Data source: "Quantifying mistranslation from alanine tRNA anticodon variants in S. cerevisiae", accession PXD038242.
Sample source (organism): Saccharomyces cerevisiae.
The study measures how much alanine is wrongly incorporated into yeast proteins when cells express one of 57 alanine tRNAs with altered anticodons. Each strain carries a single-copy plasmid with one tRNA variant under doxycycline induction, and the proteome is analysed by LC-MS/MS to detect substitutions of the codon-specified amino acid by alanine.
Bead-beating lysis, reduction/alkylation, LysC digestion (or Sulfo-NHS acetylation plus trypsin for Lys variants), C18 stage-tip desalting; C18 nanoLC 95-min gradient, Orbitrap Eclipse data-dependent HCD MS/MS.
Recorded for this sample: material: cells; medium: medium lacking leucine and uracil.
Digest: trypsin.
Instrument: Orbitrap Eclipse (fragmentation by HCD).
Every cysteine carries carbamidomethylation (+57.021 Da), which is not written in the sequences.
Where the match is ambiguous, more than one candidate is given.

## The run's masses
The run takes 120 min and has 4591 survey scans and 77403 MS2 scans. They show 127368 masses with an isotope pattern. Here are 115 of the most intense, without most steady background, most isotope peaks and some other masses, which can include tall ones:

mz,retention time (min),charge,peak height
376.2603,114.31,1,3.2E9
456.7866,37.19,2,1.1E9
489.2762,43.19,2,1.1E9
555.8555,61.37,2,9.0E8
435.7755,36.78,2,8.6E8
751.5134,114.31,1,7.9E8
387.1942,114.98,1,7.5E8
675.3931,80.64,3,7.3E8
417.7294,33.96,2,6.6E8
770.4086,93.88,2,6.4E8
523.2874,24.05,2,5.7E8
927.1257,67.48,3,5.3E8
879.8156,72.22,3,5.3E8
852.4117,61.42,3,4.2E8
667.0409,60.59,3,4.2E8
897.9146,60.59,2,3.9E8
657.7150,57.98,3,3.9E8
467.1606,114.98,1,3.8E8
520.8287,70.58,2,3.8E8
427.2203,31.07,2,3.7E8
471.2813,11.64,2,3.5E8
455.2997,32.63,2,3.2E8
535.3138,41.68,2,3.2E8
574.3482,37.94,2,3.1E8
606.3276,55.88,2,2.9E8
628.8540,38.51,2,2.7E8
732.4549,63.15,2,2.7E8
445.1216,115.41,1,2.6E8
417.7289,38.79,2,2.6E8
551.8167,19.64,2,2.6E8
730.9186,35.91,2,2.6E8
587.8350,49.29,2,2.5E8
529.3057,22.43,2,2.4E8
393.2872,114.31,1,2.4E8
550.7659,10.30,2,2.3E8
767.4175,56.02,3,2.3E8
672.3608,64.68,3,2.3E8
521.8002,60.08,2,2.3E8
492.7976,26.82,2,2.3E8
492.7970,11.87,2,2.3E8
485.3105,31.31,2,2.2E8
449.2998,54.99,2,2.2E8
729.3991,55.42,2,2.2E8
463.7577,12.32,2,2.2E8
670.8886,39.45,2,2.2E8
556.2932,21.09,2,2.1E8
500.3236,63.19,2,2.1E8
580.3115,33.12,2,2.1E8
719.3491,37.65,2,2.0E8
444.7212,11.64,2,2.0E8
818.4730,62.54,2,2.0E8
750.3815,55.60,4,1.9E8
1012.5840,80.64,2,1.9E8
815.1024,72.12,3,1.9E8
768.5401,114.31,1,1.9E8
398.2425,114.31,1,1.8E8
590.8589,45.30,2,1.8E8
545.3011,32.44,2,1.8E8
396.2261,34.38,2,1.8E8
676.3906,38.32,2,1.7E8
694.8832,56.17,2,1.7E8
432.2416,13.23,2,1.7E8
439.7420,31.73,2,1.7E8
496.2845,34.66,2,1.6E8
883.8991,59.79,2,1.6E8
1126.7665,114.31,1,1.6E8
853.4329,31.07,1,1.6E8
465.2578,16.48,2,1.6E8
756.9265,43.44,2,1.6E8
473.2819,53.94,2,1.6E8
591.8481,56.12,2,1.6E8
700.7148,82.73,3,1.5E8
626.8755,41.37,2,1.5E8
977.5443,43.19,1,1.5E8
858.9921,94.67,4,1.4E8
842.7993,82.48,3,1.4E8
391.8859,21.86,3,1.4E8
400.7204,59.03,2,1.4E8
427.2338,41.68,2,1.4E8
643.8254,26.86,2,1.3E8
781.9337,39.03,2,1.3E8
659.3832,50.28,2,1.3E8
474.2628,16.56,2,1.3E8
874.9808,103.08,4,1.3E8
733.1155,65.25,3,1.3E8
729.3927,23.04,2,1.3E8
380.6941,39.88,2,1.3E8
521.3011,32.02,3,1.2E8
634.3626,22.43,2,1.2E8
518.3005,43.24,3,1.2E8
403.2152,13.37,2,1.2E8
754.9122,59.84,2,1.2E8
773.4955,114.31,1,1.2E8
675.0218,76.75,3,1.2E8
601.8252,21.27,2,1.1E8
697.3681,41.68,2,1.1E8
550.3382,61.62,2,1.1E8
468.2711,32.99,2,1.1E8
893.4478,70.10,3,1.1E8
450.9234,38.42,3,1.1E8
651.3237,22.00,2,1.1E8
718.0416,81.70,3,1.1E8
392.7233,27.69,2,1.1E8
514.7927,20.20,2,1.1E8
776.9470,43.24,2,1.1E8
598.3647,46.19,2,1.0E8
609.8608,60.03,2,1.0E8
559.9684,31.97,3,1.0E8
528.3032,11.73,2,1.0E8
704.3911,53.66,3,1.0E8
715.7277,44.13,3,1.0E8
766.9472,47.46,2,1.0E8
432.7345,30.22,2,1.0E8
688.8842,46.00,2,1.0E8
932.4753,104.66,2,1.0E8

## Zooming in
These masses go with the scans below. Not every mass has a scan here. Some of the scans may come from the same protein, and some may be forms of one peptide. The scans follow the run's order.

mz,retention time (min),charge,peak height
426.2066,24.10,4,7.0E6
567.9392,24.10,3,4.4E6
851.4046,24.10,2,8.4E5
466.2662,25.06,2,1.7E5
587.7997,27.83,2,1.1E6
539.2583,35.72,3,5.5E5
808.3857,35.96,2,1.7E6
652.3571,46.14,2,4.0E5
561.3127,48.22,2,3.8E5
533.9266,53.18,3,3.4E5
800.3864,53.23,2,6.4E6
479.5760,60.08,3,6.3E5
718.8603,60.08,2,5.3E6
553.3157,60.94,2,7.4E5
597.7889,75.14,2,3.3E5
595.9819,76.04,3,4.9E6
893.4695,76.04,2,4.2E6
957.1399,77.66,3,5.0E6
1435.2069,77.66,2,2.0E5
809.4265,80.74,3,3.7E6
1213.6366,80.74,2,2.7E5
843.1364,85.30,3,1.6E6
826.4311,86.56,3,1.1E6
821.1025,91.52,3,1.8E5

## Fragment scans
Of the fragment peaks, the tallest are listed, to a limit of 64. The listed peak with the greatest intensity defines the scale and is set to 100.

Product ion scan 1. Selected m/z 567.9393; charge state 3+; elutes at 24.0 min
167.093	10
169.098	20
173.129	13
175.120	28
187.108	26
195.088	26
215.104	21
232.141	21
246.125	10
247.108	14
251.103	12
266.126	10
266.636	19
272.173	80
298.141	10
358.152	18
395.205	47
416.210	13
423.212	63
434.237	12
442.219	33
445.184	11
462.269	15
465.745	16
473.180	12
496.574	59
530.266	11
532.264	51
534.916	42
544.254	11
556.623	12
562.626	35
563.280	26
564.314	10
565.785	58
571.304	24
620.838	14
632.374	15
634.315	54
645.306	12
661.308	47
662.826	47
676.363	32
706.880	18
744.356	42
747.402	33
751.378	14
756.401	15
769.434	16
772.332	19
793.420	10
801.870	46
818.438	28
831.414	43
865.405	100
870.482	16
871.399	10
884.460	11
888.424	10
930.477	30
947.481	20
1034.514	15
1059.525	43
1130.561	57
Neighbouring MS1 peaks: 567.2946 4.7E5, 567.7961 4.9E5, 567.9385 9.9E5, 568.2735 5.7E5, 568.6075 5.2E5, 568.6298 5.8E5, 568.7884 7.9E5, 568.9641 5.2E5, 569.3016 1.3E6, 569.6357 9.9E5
Top hit: VDYGHAEVK(+42.01)EHYGR
Assignment confidence: secure
Peak identities: 167.093 internal GH-CO, 175.120 y1, 187.108 a2, 195.088 internal GH, 215.104 b2, 232.141 y2, 266.126 internal GHA, 266.636 y4++, 358.152 internal YGH, 395.205 y3, 416.210 y6++, 442.219 y11+++, 465.745 y7++, 473.180 internal DYGH, 496.574 y12+++, 530.266 y8++, 532.264 y4, 534.916 y13+++, 565.785 y9++, 634.315 y10++, 645.306 b11-H2O++, 661.308 y5, 662.826 y11++, 744.356 y12++, 772.332 b7, 801.870 y13++, 831.414 y6, 871.399 b8, 930.477 y7, 1059.525 y8, 1130.561 y9

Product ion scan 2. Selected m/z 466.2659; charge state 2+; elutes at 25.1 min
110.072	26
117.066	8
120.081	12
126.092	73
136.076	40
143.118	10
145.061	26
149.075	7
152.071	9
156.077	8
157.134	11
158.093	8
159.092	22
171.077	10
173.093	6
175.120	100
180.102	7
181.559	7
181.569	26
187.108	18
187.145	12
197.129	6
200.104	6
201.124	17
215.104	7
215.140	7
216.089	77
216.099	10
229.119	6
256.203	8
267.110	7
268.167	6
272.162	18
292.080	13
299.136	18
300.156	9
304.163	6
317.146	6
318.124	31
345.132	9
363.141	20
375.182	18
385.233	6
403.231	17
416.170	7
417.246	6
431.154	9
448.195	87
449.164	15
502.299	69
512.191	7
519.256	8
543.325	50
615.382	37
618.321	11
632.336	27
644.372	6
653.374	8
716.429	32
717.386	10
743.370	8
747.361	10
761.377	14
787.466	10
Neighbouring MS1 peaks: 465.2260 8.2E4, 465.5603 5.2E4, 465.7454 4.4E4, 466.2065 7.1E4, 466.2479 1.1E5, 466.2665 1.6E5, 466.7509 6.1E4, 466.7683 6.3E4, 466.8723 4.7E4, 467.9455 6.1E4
Top hit: SGATIVVER
Assignment confidence: secure
Peak identities: 117.066 a2, 145.061 b2, 158.093 y1-NH3, 175.120 y1, 216.099 b3, 299.136 b4-H2O, 304.163 y2, 317.146 b4, 385.233 y7-H2O++, 403.231 y3, 502.299 y4, 615.382 y5, 716.429 y6, 787.466 y7

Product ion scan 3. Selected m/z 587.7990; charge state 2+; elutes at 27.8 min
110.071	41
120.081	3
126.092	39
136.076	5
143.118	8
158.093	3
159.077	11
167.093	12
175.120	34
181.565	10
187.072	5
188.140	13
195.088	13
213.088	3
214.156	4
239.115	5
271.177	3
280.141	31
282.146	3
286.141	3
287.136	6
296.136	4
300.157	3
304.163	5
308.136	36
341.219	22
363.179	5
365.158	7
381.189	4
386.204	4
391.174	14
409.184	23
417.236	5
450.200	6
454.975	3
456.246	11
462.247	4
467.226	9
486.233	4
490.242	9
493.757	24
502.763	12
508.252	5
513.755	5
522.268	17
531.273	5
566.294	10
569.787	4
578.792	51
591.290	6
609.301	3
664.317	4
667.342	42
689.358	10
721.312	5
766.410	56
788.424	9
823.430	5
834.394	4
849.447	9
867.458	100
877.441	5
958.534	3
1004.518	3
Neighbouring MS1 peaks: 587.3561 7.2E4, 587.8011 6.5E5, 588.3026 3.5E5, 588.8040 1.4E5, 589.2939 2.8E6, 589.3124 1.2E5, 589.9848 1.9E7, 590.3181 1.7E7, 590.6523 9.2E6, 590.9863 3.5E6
Top hit: (+42.01)-AGHTVTVYER
Assignment confidence: probable
Peak identities: 110.071 imm. H, 136.076 imm. Y, 158.093 y1-NH3, 167.093 internal GH-CO, 175.120 y1, 195.088 internal GH, 239.115 internal HT, 280.141 a3, 287.136 y2-NH3, 296.136 internal GHT, 304.163 y2, 308.136 b3, 381.189 a4, 391.174 b4-H2O, 409.184 b4, 450.200 y3-NH3, 467.226 y3, 490.242 b5-H2O, 493.757 y8-H2O++, 502.763 y8++, 508.252 b5, 522.268 y9-H2O++, 531.273 y9++, 566.294 y4, 578.792 precursor-H2O++, 591.290 b6-H2O, 609.301 b6, 667.342 y5, 766.410 y6, 849.447 y7-H2O, 867.458 y7, 1004.518 y8

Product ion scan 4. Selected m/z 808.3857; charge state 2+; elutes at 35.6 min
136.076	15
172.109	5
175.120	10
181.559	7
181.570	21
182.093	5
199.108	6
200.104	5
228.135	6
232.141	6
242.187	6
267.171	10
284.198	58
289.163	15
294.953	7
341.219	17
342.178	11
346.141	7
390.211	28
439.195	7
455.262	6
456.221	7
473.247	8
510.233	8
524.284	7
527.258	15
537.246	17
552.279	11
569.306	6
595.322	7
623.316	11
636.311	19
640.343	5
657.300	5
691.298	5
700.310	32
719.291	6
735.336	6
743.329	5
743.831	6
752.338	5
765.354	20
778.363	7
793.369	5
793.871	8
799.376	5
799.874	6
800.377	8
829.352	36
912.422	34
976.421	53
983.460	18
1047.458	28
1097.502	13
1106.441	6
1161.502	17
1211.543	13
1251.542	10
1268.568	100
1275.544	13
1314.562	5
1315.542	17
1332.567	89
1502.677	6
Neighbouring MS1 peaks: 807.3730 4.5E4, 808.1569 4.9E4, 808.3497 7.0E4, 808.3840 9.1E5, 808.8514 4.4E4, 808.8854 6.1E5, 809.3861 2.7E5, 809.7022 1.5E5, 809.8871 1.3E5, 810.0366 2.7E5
Top hit: IK(+42.01)GNNAFEYM(+15.99)TGGR
Assignment confidence: secure
Peak identities: 136.076 imm. Y, 175.120 y1, 228.135 internal K(+42.01)G, 232.141 y2, 267.171 b2-NH3, 284.198 b2, 289.163 y3, 341.219 b3, 342.178 internal K(+42.01)GN, 390.211 y4, 455.262 b4, 456.221 internal K(+42.01)GNN, 473.247 y5-CH4SO, 537.246 y5, 552.279 b5-NH3, 569.306 b5, 623.316 b6-NH3, 636.311 y6-CH4SO, 640.343 b6, 700.310 y6, 743.329 y13-NH3++, 743.831 y13-NH3++ iso1, 765.354 y7-CH4SO, 799.376 precursor-H2O++, 799.874 precursor-NH3++, 800.377 precursor-NH3++ iso1, 829.352 y7, 912.422 y8-CH4SO, 976.421 y8, 983.460 y9-CH4SO, 1047.458 y9, 1097.502 y10-CH4SO, 1161.502 y10, 1211.543 y11-CH4SO, 1268.568 y12-CH4SO, 1275.544 y11, 1314.562 y12-H2O, 1315.542 y12-NH3, 1332.567 y12, 1502.677 y13

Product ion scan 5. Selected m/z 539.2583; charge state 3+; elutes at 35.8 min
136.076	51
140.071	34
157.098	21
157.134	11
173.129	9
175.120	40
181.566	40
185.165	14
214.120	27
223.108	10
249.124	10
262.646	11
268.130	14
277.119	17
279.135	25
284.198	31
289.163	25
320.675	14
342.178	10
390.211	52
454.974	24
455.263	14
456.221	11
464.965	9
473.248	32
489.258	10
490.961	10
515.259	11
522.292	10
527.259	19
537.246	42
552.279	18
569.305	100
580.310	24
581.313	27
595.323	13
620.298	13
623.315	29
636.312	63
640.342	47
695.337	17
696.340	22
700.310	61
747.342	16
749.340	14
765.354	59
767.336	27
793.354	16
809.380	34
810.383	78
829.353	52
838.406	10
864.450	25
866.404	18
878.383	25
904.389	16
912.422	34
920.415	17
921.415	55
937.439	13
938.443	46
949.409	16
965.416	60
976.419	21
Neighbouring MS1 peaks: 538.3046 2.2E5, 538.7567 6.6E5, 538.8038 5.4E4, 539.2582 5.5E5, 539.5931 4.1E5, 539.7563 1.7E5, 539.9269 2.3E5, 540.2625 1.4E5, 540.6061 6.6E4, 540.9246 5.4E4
Same neutral mass as scan 4, at another charge and at about the same time. The peaks in common include that scan's b6, y1, y3, y4, y5, y6, y7 and y8.
Top hit: IK(+42.01)GNNAFEYM(+15.99)TGGR
Assignment confidence: favoured
Competing matches: (+42.01)-IKGNNAFEYM(+15.99)TGGR (outside chance)
Peak identities, taking the likeliest candidate: 136.076 imm. Y, 175.120 y1, 284.198 b2, 289.163 y3, 320.675 b6++, 342.178 internal K(+42.01)GN, 390.211 y4, 455.263 b4, 456.221 internal K(+42.01)GNN, 473.248 y5-CH4SO, 537.246 y5, 552.279 b5-NH3, 569.305 b5, 623.315 b6-NH3, 636.312 y6-CH4SO, 640.342 b6, 700.310 y6, 765.354 y7-CH4SO, 829.353 y7, 912.422 y8-CH4SO, 976.419 y8

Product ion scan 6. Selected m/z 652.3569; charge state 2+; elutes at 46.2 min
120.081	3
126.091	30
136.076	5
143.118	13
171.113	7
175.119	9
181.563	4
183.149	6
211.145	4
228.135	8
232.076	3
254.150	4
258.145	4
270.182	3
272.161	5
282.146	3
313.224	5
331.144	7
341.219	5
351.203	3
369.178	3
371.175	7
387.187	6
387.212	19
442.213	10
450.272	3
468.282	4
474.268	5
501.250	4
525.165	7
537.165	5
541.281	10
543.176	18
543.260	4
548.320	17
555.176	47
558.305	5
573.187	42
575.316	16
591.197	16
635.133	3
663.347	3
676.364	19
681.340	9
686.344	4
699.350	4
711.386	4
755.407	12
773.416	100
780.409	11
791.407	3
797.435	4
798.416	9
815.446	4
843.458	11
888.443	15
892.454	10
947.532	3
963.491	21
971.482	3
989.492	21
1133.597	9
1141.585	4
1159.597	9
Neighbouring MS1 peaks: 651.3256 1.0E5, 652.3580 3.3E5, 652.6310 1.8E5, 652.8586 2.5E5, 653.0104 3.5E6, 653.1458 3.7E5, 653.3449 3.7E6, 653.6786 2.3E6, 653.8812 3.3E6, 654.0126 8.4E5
Top hit: AVGIATQDPYLR
Assignment confidence: secure
Peak identities: 136.076 imm. Y, 143.118 a2, 171.113 b2, 175.119 y1, 228.135 b3, 313.224 a4, 341.219 b4, 548.320 y4, 663.347 y5, 791.407 y6, 892.454 y7, 963.491 y8, 1133.597 y10

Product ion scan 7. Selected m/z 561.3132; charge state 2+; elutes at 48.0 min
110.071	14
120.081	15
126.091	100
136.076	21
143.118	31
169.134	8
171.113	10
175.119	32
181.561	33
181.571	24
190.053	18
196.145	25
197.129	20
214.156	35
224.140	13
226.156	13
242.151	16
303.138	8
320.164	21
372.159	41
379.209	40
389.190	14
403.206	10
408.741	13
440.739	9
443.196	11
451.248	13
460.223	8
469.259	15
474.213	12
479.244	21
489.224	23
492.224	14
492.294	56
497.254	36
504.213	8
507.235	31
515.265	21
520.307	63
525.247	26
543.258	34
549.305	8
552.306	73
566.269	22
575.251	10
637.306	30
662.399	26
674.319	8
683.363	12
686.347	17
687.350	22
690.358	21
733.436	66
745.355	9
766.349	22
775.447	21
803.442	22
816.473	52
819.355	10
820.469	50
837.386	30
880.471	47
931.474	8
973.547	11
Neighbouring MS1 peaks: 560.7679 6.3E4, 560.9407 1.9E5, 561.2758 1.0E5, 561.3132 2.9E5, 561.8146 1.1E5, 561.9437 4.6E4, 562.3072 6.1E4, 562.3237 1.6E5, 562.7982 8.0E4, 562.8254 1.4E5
Top hit: QIM(+15.99)AK(+42.01)LGFR
Assignment confidence: secure
Peak identities: 120.081 imm. F, 126.091 imm. K(ac)-NH3, 143.118 imm. K(ac), 175.119 y1, 214.156 a2, 224.140 b2-H2O, 242.151 b2, 372.159 b3-NH3, 379.209 y3, 389.190 b3, 408.741 y7-CH4SO++, 440.739 y7++, 443.196 b4-NH3, 460.223 b4, 492.294 y4, 552.306 precursor-H2O++, 662.399 y5, 733.436 y6, 816.473 y7-CH4SO, 880.471 y7

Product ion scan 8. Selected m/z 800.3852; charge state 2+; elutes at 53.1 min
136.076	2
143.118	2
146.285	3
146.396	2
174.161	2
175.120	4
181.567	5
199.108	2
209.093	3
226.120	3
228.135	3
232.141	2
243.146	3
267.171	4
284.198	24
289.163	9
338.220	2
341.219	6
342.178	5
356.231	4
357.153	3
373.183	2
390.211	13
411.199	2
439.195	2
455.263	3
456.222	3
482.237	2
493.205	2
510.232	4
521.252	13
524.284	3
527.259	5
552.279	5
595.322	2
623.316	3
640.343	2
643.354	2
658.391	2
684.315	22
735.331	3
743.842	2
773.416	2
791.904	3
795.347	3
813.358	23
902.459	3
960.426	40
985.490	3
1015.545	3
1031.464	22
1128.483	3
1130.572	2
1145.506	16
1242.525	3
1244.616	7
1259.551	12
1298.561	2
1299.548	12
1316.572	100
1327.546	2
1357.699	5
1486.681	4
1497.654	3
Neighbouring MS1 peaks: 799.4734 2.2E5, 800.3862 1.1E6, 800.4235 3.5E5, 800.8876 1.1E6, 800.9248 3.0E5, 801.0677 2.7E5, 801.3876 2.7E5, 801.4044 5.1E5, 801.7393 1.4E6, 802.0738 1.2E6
Relative to scan 4, this peptide measures about 16.00 Da lighter. Shared peaks include that scan's b2, b3, b4, b6, y1, y2, y3 and y4. Shifted by that mass: that scan's y5 to 521.252, y6 to 684.315, y7 to 813.358, y8 to 960.426, y9 to 1031.464.
Top hit: IK(+42.01)GNNAFEYMTGGR
Assignment confidence: secure
Peak identities: 136.076 imm. Y, 143.118 imm. K(ac), 175.120 y1, 228.135 internal K(+42.01)G, 232.141 y2, 267.171 b2-NH3, 284.198 b2, 289.163 y3, 341.219 b3, 342.178 internal K(+42.01)GN, 357.153 internal GNNA, 373.183 y4-NH3, 390.211 y4, 455.263 b4, 456.222 internal K(+42.01)GNN, 521.252 y5, 552.279 b5-NH3, 623.316 b6-NH3, 640.343 b6, 684.315 y6, 735.331 y13-NH3++, 743.842 y13++, 795.347 y7-H2O, 813.358 y7, 960.426 y8, 1031.464 y9, 1128.483 y10-NH3, 1145.506 y10, 1242.525 y11-NH3, 1259.551 y11, 1298.561 y12-H2O, 1299.548 y12-NH3, 1316.572 y12, 1486.681 y13

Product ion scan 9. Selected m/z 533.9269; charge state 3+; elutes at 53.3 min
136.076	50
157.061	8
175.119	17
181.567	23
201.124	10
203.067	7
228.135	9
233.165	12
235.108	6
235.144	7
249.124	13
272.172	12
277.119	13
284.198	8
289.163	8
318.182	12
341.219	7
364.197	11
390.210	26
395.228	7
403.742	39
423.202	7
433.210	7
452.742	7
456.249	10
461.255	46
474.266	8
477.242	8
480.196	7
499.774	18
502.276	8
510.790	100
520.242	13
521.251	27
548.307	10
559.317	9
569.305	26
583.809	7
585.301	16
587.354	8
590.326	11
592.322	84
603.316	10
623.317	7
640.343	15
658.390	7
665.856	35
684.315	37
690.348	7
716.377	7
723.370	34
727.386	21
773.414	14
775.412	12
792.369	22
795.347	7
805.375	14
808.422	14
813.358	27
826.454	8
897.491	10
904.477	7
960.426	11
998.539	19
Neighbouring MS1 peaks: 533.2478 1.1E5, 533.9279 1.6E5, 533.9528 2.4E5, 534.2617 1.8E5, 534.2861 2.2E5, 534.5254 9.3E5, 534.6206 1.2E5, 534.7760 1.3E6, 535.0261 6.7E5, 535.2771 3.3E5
The same neutral mass as scan 8, in a different charge state and at about the same time. The peaks in common include that scan's b6, y1, y3, y4, y5, y6, y7 and y8.
Top hit: IK(+42.01)GNNAFEYMTGGR
Assignment confidence: probable
Competing matches: (+42.01)-IKGNNAFEYMTGGR (outside chance)
Peak identities, taking the likeliest candidate: 136.076 imm. Y, 175.119 y1, 228.135 b4++, 284.198 b2, 289.163 y3, 341.219 b3, 390.210 y4, 521.251 y5, 569.305 b5, 623.317 b6-NH3, 640.343 b6, 684.315 y6, 795.347 y7-H2O, 813.358 y7, 960.426 y8
Further peaks fit a co-eluting peptide: LNNFITAVHINTSR (3+), giving 477.242 y4, 590.326 y5, 727.386 y6, 826.454 y7, 897.491 y8, 998.539 y9

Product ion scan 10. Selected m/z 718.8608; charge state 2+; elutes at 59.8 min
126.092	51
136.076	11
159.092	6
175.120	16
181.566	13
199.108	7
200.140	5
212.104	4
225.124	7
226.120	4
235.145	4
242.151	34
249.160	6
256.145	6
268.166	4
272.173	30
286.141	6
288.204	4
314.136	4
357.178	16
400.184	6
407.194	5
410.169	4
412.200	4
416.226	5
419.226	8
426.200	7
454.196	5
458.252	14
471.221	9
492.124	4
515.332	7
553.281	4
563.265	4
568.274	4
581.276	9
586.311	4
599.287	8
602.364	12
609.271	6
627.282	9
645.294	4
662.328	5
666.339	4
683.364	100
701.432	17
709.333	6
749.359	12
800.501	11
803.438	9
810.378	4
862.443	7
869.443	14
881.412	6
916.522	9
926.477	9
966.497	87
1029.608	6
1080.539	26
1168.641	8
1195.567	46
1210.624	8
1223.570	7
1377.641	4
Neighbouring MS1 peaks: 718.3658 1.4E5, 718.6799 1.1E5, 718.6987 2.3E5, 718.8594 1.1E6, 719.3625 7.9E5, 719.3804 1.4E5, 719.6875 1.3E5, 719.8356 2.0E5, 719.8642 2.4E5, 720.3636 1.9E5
Top hit: AK(+42.01)DNPWPQWPR
Assignment confidence: favoured
Competing matches: (+42.01)-AKDNPWPQWPR (outside chance)
Peak identities, taking the likeliest candidate: 126.092 imm. K(ac)-NH3, 159.092 imm. W, 175.120 y1, 212.104 internal NP, 225.124 b2-NH3, 226.120 internal PQ, 242.151 b2, 272.173 y2, 286.141 internal K(+42.01)D, 357.178 b3, 400.184 internal K(+42.01)DN, 412.200 internal WPQ, 454.196 b4-NH3, 458.252 y3, 471.221 b4, 568.274 b5, 586.311 y4, 666.339 y5-NH3, 683.364 y5, 869.443 y6, 966.497 y7, 1080.539 y8, 1195.567 y9

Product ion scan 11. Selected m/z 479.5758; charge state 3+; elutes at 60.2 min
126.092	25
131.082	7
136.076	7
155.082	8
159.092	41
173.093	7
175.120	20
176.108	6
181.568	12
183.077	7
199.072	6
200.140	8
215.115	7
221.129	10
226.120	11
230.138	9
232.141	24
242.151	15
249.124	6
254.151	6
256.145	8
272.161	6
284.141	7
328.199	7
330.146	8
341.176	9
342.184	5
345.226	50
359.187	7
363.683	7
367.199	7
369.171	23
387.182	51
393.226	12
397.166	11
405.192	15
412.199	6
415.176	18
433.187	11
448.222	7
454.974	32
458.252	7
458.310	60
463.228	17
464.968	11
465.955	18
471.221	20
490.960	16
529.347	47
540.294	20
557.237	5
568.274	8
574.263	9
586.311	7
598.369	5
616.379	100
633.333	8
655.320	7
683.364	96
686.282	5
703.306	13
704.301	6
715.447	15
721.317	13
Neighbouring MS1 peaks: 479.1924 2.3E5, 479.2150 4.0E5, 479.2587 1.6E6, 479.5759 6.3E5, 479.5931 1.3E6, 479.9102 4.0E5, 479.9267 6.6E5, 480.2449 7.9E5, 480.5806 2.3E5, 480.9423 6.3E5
Top hit: AK(+42.01)DNPWPQWPR
Assignment confidence: secure
Peak identities: 126.092 imm. K(ac)-NH3, 159.092 imm. W, 175.120 y1, 242.151 b2, 342.184 y5++, 369.171 b6-NH3++, 412.199 internal WPQ, 458.252 y3, 471.221 b4, 568.274 b5, 586.311 y4, 683.364 y5

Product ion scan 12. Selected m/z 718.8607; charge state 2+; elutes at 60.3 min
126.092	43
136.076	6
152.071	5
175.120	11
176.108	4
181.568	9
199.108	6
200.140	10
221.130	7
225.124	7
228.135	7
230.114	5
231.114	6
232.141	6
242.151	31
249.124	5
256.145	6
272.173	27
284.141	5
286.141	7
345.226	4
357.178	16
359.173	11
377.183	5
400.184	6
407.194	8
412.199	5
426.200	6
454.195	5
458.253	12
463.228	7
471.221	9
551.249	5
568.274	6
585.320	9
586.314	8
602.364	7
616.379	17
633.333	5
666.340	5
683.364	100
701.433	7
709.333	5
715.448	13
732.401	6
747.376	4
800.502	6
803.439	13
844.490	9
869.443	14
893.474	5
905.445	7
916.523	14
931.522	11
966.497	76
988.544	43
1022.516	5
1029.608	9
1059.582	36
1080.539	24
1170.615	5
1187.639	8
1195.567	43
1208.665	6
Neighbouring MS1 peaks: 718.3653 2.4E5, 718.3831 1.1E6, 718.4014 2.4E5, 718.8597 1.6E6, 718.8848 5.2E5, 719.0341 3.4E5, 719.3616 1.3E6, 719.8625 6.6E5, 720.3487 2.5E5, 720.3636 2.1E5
Same neutral mass as scan 11, in a different charge state and at about the same time. Shared peaks include that scan's b2, b4, b5, y1, y3, y4 and y5.
Top hit: AK(+42.01)DNPWPQWPR
Assignment confidence: probable
Peak identities: 126.092 imm. K(ac)-NH3, 175.120 y1, 225.124 b2-NH3, 242.151 b2, 256.145 internal PW-CO, 272.173 y2, 284.141 internal PW, 286.141 internal K(+42.01)D, 357.178 b3, 400.184 internal K(+42.01)DN, 412.199 internal WPQ, 454.195 b4-NH3, 458.253 y3, 471.221 b4, 551.249 b5-NH3, 568.274 b5, 586.314 y4, 666.340 y5-NH3, 683.364 y5, 869.443 y6, 966.497 y7, 1080.539 y8, 1195.567 y9

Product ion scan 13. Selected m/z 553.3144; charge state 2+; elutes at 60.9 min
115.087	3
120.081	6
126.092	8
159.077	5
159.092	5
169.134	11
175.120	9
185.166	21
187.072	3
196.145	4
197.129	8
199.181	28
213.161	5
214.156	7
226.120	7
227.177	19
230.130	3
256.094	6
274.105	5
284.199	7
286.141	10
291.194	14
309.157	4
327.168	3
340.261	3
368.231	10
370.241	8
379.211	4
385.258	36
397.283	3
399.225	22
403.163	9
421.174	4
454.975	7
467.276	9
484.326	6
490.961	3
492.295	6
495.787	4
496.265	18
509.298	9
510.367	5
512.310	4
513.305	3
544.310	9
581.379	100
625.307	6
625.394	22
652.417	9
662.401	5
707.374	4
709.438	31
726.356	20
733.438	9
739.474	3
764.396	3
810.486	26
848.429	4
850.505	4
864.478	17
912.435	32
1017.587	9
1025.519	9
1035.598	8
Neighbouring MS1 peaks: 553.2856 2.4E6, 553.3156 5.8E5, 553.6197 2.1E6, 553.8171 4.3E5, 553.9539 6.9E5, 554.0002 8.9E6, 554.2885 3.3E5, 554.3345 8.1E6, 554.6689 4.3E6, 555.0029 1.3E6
Compared with scan 7, this peptide measures about 16.00 Da lighter. Recurring here: scan 7's y1, y3, y4, y5 and y6. Shifted by that mass: scan 7's y7 to 864.478.
Top hit: QIMAK(+42.01)LGFR
Assignment confidence: probable
Peak identities: 120.081 imm. F, 126.092 imm. K(ac)-NH3, 175.120 y1, 214.156 a2, 379.211 y3, 492.295 y4, 544.310 precursor-H2O++, 662.401 y5, 733.438 y6, 864.478 y7
Further peaks fit a co-eluting peptide: LVDASFIWTEPHSR (3+), giving 213.161 b2, 399.225 b4, 496.265 y4, 625.307 y5, 726.356 y6, 912.435 y7, 1025.519 y8

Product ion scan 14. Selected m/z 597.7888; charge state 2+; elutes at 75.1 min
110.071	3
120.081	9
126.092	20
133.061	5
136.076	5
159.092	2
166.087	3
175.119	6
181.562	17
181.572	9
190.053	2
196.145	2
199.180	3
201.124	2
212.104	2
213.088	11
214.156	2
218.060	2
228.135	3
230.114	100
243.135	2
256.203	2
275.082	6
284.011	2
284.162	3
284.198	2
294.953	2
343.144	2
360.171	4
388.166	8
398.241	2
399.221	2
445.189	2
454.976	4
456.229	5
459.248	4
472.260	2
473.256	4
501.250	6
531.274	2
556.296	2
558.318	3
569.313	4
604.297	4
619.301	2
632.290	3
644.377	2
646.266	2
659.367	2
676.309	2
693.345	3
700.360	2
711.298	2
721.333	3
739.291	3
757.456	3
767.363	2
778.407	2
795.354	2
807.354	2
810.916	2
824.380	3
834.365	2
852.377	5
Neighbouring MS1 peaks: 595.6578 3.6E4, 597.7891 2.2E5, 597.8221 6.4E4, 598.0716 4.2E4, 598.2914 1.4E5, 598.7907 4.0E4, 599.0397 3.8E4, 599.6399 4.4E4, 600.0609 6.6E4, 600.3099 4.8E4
Top hit: CGGLLMYGIPN
Assignment confidence: secure
Peak identities: 133.061 y1, 136.076 imm. Y, 212.104 y2-H2O, 213.088 y2-NH3, 218.060 b2, 228.135 internal GGL, 230.114 y2, 275.082 b3, 284.198 internal GLL, 360.171 a4, 388.166 b4, 473.256 a5, 501.250 b5, 604.297 a6, 632.290 b6, 767.363 a7, 795.354 b7, 824.380 a8, 834.365 b8-H2O, 852.377 b8

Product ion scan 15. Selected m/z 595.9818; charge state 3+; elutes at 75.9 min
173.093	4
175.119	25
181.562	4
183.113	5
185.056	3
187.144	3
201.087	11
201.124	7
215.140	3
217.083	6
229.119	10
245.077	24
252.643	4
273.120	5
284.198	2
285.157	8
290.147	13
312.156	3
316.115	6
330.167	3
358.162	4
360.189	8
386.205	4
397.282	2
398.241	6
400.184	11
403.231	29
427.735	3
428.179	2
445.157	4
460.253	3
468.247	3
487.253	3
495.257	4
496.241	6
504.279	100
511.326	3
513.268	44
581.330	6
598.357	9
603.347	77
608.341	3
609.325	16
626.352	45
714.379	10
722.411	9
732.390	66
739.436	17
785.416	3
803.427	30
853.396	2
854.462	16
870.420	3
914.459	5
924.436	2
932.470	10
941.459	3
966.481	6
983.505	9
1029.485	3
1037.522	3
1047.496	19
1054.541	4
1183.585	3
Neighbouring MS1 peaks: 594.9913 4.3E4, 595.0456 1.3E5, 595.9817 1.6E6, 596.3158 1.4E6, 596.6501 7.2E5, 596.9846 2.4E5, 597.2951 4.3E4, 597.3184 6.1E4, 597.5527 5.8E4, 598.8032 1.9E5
Top hit: LDNK(+42.01)LIDEAEVTLDR
Assignment confidence: probable
Peak identities: 173.093 internal EA-CO, 175.119 y1, 187.144 internal TL-CO, 201.087 internal EA, 201.124 a2, 215.140 internal TL, 217.083 internal DE-CO, 229.119 b2, 245.077 internal DE, 252.643 y4++, 273.120 y2-NH3, 284.198 internal K(+42.01)L, 285.157 internal NK(+42.01), 290.147 y2, 312.156 internal EVT-H2O, 316.115 internal DEA, 330.167 internal EVT, 358.162 internal IDE, 386.205 y3-NH3, 397.282 internal K(+42.01)LI, 398.241 internal NK(+42.01)L, 400.184 internal DNK(+42.01), 403.231 y3, 427.735 b7++, 445.157 internal DEAE, 487.253 y4-NH3, 495.257 b4-H2O, 496.241 b4-NH3, 504.279 y4, 511.326 internal NK(+42.01)LI, 513.268 b4, 598.357 a5, 603.347 y5, 608.341 b5-H2O, 609.325 b5-NH3, 626.352 b5, 714.379 y6-H2O, 722.411 b6-NH3, 732.390 y6, 739.436 b6, 785.416 y7-H2O, 803.427 y7, 854.462 b7, 914.459 y8-H2O, 932.470 y8, 966.481 b8-NH3, 983.505 b8, 1029.485 y9-H2O, 1037.522 b9-NH3, 1047.496 y9, 1054.541 b9, 1183.585 b10

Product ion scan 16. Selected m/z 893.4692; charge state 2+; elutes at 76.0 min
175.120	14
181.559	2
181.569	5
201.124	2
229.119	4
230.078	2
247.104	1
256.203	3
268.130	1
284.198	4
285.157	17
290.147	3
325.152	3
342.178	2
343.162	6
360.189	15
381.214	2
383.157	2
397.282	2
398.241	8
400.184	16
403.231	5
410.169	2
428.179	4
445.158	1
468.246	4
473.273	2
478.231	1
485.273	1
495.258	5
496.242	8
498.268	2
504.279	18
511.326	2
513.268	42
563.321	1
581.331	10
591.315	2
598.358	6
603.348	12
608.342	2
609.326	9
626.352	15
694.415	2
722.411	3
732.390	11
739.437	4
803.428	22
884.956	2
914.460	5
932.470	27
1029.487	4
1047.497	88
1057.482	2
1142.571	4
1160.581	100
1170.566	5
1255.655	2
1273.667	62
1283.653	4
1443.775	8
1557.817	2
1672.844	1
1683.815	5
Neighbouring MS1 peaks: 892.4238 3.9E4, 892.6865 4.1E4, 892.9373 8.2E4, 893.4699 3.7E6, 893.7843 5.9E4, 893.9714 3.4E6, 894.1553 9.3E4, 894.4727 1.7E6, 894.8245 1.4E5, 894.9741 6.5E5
The same neutral mass as scan 15, in a different charge state and at about the same time. Shared peaks include scan 15's y2, y3, y4, y5, y6, y7, y8 and y9.
Top hit: LDNK(+42.01)LIDEAEVTLDR
Assignment confidence: secure
Peak identities: 175.120 y1, 201.124 a2, 229.119 b2, 230.078 internal DN, 256.203 internal K(+42.01)L-CO, 284.198 internal K(+42.01)L, 285.157 internal NK(+42.01), 290.147 y2, 325.152 b3-H2O, 343.162 b3, 397.282 internal K(+42.01)LI, 398.241 internal NK(+42.01)L, 400.184 internal DNK(+42.01), 403.231 y3, 445.158 internal DEAE, 485.273 a4, 495.258 b4-H2O, 496.242 b4-NH3, 504.279 y4, 511.326 internal NK(+42.01)LI, 513.268 b4, 598.358 a5, 603.348 y5, 608.342 b5-H2O, 609.326 b5-NH3, 626.352 b5, 722.411 b6-NH3, 732.390 y6, 739.437 b6, 803.428 y7, 884.956 precursor-NH3++, 914.460 y8-H2O, 932.470 y8, 1029.487 y9-H2O, 1047.497 y9, 1142.571 y10-H2O, 1160.581 y10, 1255.655 y11-H2O, 1273.667 y11, 1443.775 y12, 1557.817 y13, 1672.844 y14

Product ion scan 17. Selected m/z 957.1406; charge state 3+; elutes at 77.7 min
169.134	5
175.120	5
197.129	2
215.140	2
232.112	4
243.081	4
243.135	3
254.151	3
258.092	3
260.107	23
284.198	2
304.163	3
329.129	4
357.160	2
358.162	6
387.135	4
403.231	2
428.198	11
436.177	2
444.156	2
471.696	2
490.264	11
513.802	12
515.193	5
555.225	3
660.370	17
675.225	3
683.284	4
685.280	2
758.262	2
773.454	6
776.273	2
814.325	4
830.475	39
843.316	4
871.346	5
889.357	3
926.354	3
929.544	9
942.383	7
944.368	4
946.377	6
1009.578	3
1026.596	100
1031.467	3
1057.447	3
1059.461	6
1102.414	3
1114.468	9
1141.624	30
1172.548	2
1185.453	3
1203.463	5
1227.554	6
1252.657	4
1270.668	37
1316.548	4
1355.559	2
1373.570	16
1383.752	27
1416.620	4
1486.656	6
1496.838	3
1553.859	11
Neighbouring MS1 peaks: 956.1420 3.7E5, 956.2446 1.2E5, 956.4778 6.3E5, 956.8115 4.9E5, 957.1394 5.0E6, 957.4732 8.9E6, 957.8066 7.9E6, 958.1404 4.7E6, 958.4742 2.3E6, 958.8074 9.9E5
Top hit: VCPAPCEGACTLGIIEDPVGIK(+42.01)SVER
Assignment confidence: secure
Peak identities: 169.134 internal PV-CO, 175.120 y1, 197.129 internal PV, 215.140 internal TL, 232.112 a2, 243.135 internal IE, 254.151 internal PVG, 258.092 internal CP, 260.107 b2, 284.198 internal IK(+42.01), 304.163 y2, 329.129 internal CPA, 357.160 b3, 358.162 internal IED, 387.135 internal PCE, 403.231 y3, 428.198 b4, 444.156 internal PCEG, 490.264 y4, 513.802 y9++, 515.193 internal PCEGA, 555.225 internal PAPCE, 660.370 y5, 675.225 internal PCEGAC, 685.280 b6, 773.454 y6, 814.325 b7, 830.475 y7, 871.346 b8, 929.544 y8, 942.383 b9, 1009.578 y9-NH3, 1026.596 y9, 1102.414 b10, 1141.624 y10, 1185.453 b11-H2O, 1203.463 b11, 1252.657 y11-H2O, 1270.668 y11, 1316.548 b12, 1355.559 b13-H2O, 1373.570 b13, 1383.752 y12, 1486.656 b14, 1496.838 y13, 1553.859 y14

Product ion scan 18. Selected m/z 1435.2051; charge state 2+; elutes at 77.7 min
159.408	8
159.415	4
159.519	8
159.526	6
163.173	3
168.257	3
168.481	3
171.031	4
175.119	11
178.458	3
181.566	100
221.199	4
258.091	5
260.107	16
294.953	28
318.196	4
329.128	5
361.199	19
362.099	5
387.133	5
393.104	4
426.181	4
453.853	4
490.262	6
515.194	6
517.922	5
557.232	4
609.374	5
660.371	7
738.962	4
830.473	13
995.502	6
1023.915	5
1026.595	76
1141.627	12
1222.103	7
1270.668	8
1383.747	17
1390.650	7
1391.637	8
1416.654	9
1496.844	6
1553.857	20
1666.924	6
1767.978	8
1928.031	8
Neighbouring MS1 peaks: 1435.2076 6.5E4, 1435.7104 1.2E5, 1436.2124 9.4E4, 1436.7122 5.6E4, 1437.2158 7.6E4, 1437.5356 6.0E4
Same neutral mass as scan 17, at another charge and at about the same time. The peaks in common include scan 17's y5, y7, y9, y10, y11, y12, y13 and y14.
Top hit: VCPAPCEGACTLGIIEDPVGIK(+42.01)SVER
Assignment confidence: secure
Peak identities: 175.119 y1, 258.091 internal CP, 260.107 b2, 329.128 internal CPA, 387.133 internal PCE, 426.181 internal CPAP, 490.262 y4, 515.194 internal PCEGA, 660.371 y5, 830.473 y7, 1026.595 y9, 1141.627 y10, 1270.668 y11, 1383.747 y12, 1496.844 y13, 1553.857 y14, 1666.924 y15, 1767.978 y16, 1928.031 y17

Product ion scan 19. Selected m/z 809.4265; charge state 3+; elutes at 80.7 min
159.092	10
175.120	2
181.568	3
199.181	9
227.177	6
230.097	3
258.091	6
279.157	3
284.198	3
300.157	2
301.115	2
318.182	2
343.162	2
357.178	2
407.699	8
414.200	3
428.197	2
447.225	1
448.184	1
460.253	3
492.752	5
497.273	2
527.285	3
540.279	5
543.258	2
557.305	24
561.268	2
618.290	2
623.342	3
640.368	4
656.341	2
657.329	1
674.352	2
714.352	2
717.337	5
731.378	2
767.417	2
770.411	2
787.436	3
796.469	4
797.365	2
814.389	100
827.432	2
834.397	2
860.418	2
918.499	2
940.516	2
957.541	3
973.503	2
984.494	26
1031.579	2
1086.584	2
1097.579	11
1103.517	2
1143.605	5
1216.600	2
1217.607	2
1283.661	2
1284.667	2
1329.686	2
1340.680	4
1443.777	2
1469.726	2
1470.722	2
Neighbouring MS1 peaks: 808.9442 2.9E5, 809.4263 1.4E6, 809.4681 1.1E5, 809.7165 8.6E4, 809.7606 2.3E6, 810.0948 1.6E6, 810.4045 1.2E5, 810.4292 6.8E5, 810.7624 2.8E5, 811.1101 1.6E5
Top hit: IIIDNAFK(+42.01)EGWIK(+42.01)PCPPSTR
Assignment confidence: probable
Peak identities: 159.092 imm. W, 175.120 y1, 199.181 a2, 227.177 b2, 230.097 internal PC-CO, 258.091 internal PC, 279.157 y5++, 284.198 internal IK(+42.01), 300.157 internal K(+42.01)E, 301.115 internal DNA, 318.182 internal FK(+42.01), 343.162 internal IDN, 357.178 internal K(+42.01)EG, 407.699 y7++, 414.200 internal IDNA, 428.197 internal K(+42.01)PC, 447.225 internal FK(+42.01)E, 448.184 internal DNAF, 460.253 y4, 492.752 y8++, 540.279 y5-NH3, 543.258 internal K(+42.01)EGW, 557.305 y5, 623.342 b6-NH3, 640.368 b6, 656.341 b11-H2O++, 717.337 y6, 770.411 b7-NH3, 787.436 b7, 797.365 y7-NH3, 814.389 y7, 940.516 b8-NH3, 957.541 b8, 984.494 y8, 1086.584 b9, 1097.579 y9, 1143.605 b10, 1283.661 y10, 1284.667 y10 iso1, 1329.686 b11, 1340.680 y11, 1469.726 y12, 1470.722 y12 iso1

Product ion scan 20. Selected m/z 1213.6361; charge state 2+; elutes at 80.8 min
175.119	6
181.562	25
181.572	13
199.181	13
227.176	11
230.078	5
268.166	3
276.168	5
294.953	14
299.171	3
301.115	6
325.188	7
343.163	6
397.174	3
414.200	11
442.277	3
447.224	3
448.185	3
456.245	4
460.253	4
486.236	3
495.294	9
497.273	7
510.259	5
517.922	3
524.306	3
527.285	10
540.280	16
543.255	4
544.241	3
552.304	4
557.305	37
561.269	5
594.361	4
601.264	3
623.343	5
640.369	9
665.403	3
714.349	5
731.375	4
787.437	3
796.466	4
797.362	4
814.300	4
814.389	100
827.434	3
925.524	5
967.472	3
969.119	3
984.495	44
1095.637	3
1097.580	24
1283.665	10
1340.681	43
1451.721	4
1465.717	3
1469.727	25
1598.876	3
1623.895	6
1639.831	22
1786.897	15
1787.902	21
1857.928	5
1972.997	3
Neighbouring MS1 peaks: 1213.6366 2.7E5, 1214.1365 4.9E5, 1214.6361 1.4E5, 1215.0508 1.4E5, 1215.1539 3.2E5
Same neutral mass as scan 19, at another charge and at about the same time. Shared peaks include scan 19's y4, y5, y7, y8, y9, y10, y11 and y12.
Top hit: IIIDNAFK(+42.01)EGWIK(+42.01)PCPPSTR
Assignment confidence: probable
Peak identities: 175.119 y1, 199.181 a2, 227.176 b2, 230.078 internal DN, 268.166 internal K(+42.01)P, 276.168 y2, 301.115 internal DNA, 343.163 internal IDN, 414.200 internal IDNA, 447.224 internal FK(+42.01)E, 448.185 internal DNAF, 456.245 internal IIDN, 460.253 y4, 486.236 internal EGWI, 540.280 y5-NH3, 543.255 internal K(+42.01)EGW, 552.304 b5-NH3, 557.305 y5, 623.343 b6-NH3, 640.369 b6, 787.437 b7, 797.362 y7-NH3, 814.389 y7, 967.472 y8-NH3, 984.495 y8, 1097.580 y9, 1283.665 y10, 1340.681 y11, 1451.721 y12-H2O, 1469.727 y12, 1639.831 y13, 1786.897 y14, 1787.902 y14 iso1, 1857.928 y15

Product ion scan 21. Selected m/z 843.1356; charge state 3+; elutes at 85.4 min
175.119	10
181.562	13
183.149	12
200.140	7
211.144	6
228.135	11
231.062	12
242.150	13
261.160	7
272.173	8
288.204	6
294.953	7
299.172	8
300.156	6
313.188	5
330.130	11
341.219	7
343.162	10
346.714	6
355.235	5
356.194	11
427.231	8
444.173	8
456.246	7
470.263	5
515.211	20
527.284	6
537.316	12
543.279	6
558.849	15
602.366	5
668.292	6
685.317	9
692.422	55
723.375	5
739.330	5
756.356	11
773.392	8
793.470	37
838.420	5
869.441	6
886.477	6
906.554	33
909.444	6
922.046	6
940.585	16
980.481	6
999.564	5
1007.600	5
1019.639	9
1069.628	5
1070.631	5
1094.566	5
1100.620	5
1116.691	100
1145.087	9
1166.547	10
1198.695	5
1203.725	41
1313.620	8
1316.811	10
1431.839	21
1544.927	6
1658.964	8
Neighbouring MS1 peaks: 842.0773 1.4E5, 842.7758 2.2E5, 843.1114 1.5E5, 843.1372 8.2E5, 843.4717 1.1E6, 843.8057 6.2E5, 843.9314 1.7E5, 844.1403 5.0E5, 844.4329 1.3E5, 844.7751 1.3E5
Top hit: DDVNAK(+42.01)AINIDLSPILTPAHVIR
Assignment confidence: secure
Peak identities: 175.119 y1, 183.149 internal PI-CO, 200.140 internal IN-CO, 211.144 internal PI, 228.135 internal IN, 231.062 b2, 242.150 internal AK(+42.01), 288.204 y2, 299.172 internal AIN, 313.188 internal AK(+42.01)A, 330.130 b3, 341.219 internal INI, 343.162 b6++, 346.714 y6++, 355.235 internal K(+42.01)AI, 356.194 internal NAK(+42.01), 427.231 internal NAK(+42.01)A, 444.173 b4, 456.246 internal INID, 515.211 b5, 558.849 y10++, 602.366 y11++, 668.292 b6-NH3, 685.317 b6, 692.422 y6, 739.330 b7-NH3, 756.356 b7, 793.470 y7, 869.441 b8, 906.554 y8, 922.046 y17++, 1019.639 y9, 1116.691 y10, 1203.725 y11, 1316.811 y12, 1431.839 y13, 1544.927 y14, 1658.964 y15

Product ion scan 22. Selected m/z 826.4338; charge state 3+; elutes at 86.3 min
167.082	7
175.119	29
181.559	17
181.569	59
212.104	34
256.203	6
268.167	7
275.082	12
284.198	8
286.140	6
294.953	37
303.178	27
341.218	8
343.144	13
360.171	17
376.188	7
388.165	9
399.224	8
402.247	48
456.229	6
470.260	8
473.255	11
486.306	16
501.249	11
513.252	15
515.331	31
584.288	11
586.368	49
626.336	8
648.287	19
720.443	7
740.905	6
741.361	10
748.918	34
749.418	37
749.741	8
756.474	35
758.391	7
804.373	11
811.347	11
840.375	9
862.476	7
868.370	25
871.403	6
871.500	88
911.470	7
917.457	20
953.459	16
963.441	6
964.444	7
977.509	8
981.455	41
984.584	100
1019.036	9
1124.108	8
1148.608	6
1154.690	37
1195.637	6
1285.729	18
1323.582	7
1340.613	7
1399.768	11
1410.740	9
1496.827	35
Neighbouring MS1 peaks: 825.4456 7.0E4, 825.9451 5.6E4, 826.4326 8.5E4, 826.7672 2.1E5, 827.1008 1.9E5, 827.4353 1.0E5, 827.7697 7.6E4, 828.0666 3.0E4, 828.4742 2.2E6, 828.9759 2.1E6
Compared with scan 14, the neutral mass is about 1282.72 Da heavier. Shared peaks include that scan's b3, b4 and b5.
Top hit: CGGLLM(+15.99)YGIPNMK(+42.01)LDK(+42.01)AIVQR
Assignment confidence: probable
Peak identities: 175.119 y1, 212.104 internal PN, 256.203 internal K(+42.01)L-CO, 268.167 internal GIP, 275.082 b3, 284.198 internal K(+42.01)L, 286.140 internal DK(+42.01), 303.178 y2, 341.218 internal IVQ, 343.144 internal PNM, 360.171 a4, 388.165 b4, 399.224 internal K(+42.01)LD, 402.247 y3, 456.229 internal IPNM, 470.260 internal LDK(+42.01)A, 473.255 a5, 501.249 b5, 513.252 internal PNMK(+42.01), 515.331 y4, 584.288 b6-CH4SO, 586.368 y5, 626.336 internal PNMK(+42.01)L, 648.287 b6, 741.361 internal PNMK(+42.01)LD, 748.918 y12++, 749.418 y12++ iso1, 756.474 y6, 804.373 b8-CH4SO, 811.347 b7, 840.375 a8, 868.370 b8, 871.500 y7, 917.457 b9-CH4SO, 953.459 a9, 963.441 b9-H2O, 964.444 b9-H2O iso1, 981.455 b9, 984.584 y8, 1154.690 y9, 1285.729 y10, 1323.582 b12, 1399.768 y11, 1496.827 y12

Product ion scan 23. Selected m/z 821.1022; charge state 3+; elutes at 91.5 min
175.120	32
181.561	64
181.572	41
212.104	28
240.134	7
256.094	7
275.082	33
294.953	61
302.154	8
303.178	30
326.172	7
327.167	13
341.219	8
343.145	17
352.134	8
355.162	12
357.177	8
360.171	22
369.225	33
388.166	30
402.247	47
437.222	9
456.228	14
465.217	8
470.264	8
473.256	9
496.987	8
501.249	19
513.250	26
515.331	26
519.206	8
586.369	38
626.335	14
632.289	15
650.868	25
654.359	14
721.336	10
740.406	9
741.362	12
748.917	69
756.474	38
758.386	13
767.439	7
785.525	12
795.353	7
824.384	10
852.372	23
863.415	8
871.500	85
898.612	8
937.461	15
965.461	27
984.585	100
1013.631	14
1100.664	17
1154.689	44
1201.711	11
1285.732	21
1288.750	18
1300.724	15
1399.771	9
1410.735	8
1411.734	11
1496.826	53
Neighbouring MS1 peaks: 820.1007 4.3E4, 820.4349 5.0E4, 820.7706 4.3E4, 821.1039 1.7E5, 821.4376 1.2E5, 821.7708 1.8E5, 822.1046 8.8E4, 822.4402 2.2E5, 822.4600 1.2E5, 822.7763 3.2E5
Relative to scan 22, the neutral mass is about 15.99 Da lighter. Recurring here: scan 22's y6, y7, y8, y9, y10, y11, y12 and y12++. Shifted by that mass: scan 22's b6 to 632.289, b7 to 795.353, b8 to 852.372, b9 to 965.461.
Top hit: CGGLLMYGIPNMK(+42.01)LDK(+42.01)AIVQR
Assignment confidence: probable
Peak identities: 175.120 y1, 212.104 internal PN, 275.082 b3, 302.154 internal MK(+42.01), 303.178 y2, 341.219 internal IVQ, 343.145 internal PNM, 352.134 internal MYG, 357.177 internal DK(+42.01)A, 360.171 a4, 388.166 b4, 402.247 y3, 456.228 internal IPNM, 465.217 internal LMYG, 470.264 internal LDK(+42.01)A, 473.256 a5, 501.249 b5, 513.250 internal PNMK(+42.01), 515.331 y4, 586.369 y5, 626.335 internal PNMK(+42.01)L, 632.289 b6, 740.406 y12-NH3++, 741.362 internal PNMK(+42.01)LD, 748.917 y12++, 756.474 y6, 795.353 b7, 824.384 a8, 852.372 b8, 871.500 y7, 937.461 a9, 965.461 b9, 984.585 y8, 1154.689 y9, 1285.732 y10, 1399.771 y11, 1496.826 y12

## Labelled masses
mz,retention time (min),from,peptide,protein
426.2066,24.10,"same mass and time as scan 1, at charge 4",VDYGHAEVK(+42.01)EHYGR,GLT1
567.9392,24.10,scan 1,VDYGHAEVK(+42.01)EHYGR,GLT1
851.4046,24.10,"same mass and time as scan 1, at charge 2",VDYGHAEVK(+42.01)EHYGR,GLT1
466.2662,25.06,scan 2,SGATIVVER,GLT1
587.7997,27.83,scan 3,(+42.01)-AGHTVTVYER,GLT1
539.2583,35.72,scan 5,IK(+42.01)GNNAFEYM(+15.99)TGGR (site uncertain),GLT1
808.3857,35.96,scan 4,IK(+42.01)GNNAFEYM(+15.99)TGGR,GLT1
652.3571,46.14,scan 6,AVGIATQDPYLR,GLT1
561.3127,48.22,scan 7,QIM(+15.99)AK(+42.01)LGFR,GLT1
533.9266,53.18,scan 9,IK(+42.01)GNNAFEYMTGGR (site uncertain),GLT1
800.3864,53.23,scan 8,IK(+42.01)GNNAFEYMTGGR,GLT1
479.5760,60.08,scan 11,AK(+42.01)DNPWPQWPR,GLT1
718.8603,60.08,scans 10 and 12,AK(+42.01)DNPWPQWPR,GLT1
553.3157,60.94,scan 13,QIMAK(+42.01)LGFR,GLT1
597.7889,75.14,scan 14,CGGLLMYGIPN,GLT1
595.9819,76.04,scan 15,LDNK(+42.01)LIDEAEVTLDR,GLT1
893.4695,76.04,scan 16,LDNK(+42.01)LIDEAEVTLDR,GLT1
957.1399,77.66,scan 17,VCPAPCEGACTLGIIEDPVGIK(+42.01)SVER,GLT1
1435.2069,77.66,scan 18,VCPAPCEGACTLGIIEDPVGIK(+42.01)SVER,GLT1
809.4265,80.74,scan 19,IIIDNAFK(+42.01)EGWIK(+42.01)PCPPSTR,GLT1
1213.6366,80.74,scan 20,IIIDNAFK(+42.01)EGWIK(+42.01)PCPPSTR,GLT1
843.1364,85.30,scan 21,DDVNAK(+42.01)AINIDLSPILTPAHVIR,GLT1
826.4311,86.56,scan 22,CGGLLM(+15.99)YGIPNMK(+42.01)LDK(+42.01)AIVQR,GLT1
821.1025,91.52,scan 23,CGGLLMYGIPNMK(+42.01)LDK(+42.01)AIVQR,GLT1

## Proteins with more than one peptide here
- Scans 1, 2, 3, 4, 5, 6, 7, 8, 9, 10, 11, 12, 13, 14, 15, 16, 17, 18, 19, 20, 21, 22 and 23: 13 peptides of Glutamate synthase [NADH] (GLT1, Q12680). These scans cover residues 1197-1208, 1231-1239, 1255-1277, 1296-1310, 1436-1458, 1735-1780, 1804-1813, 1817-1837, 1962-1972 and 1976-1989 of its 2145 residues.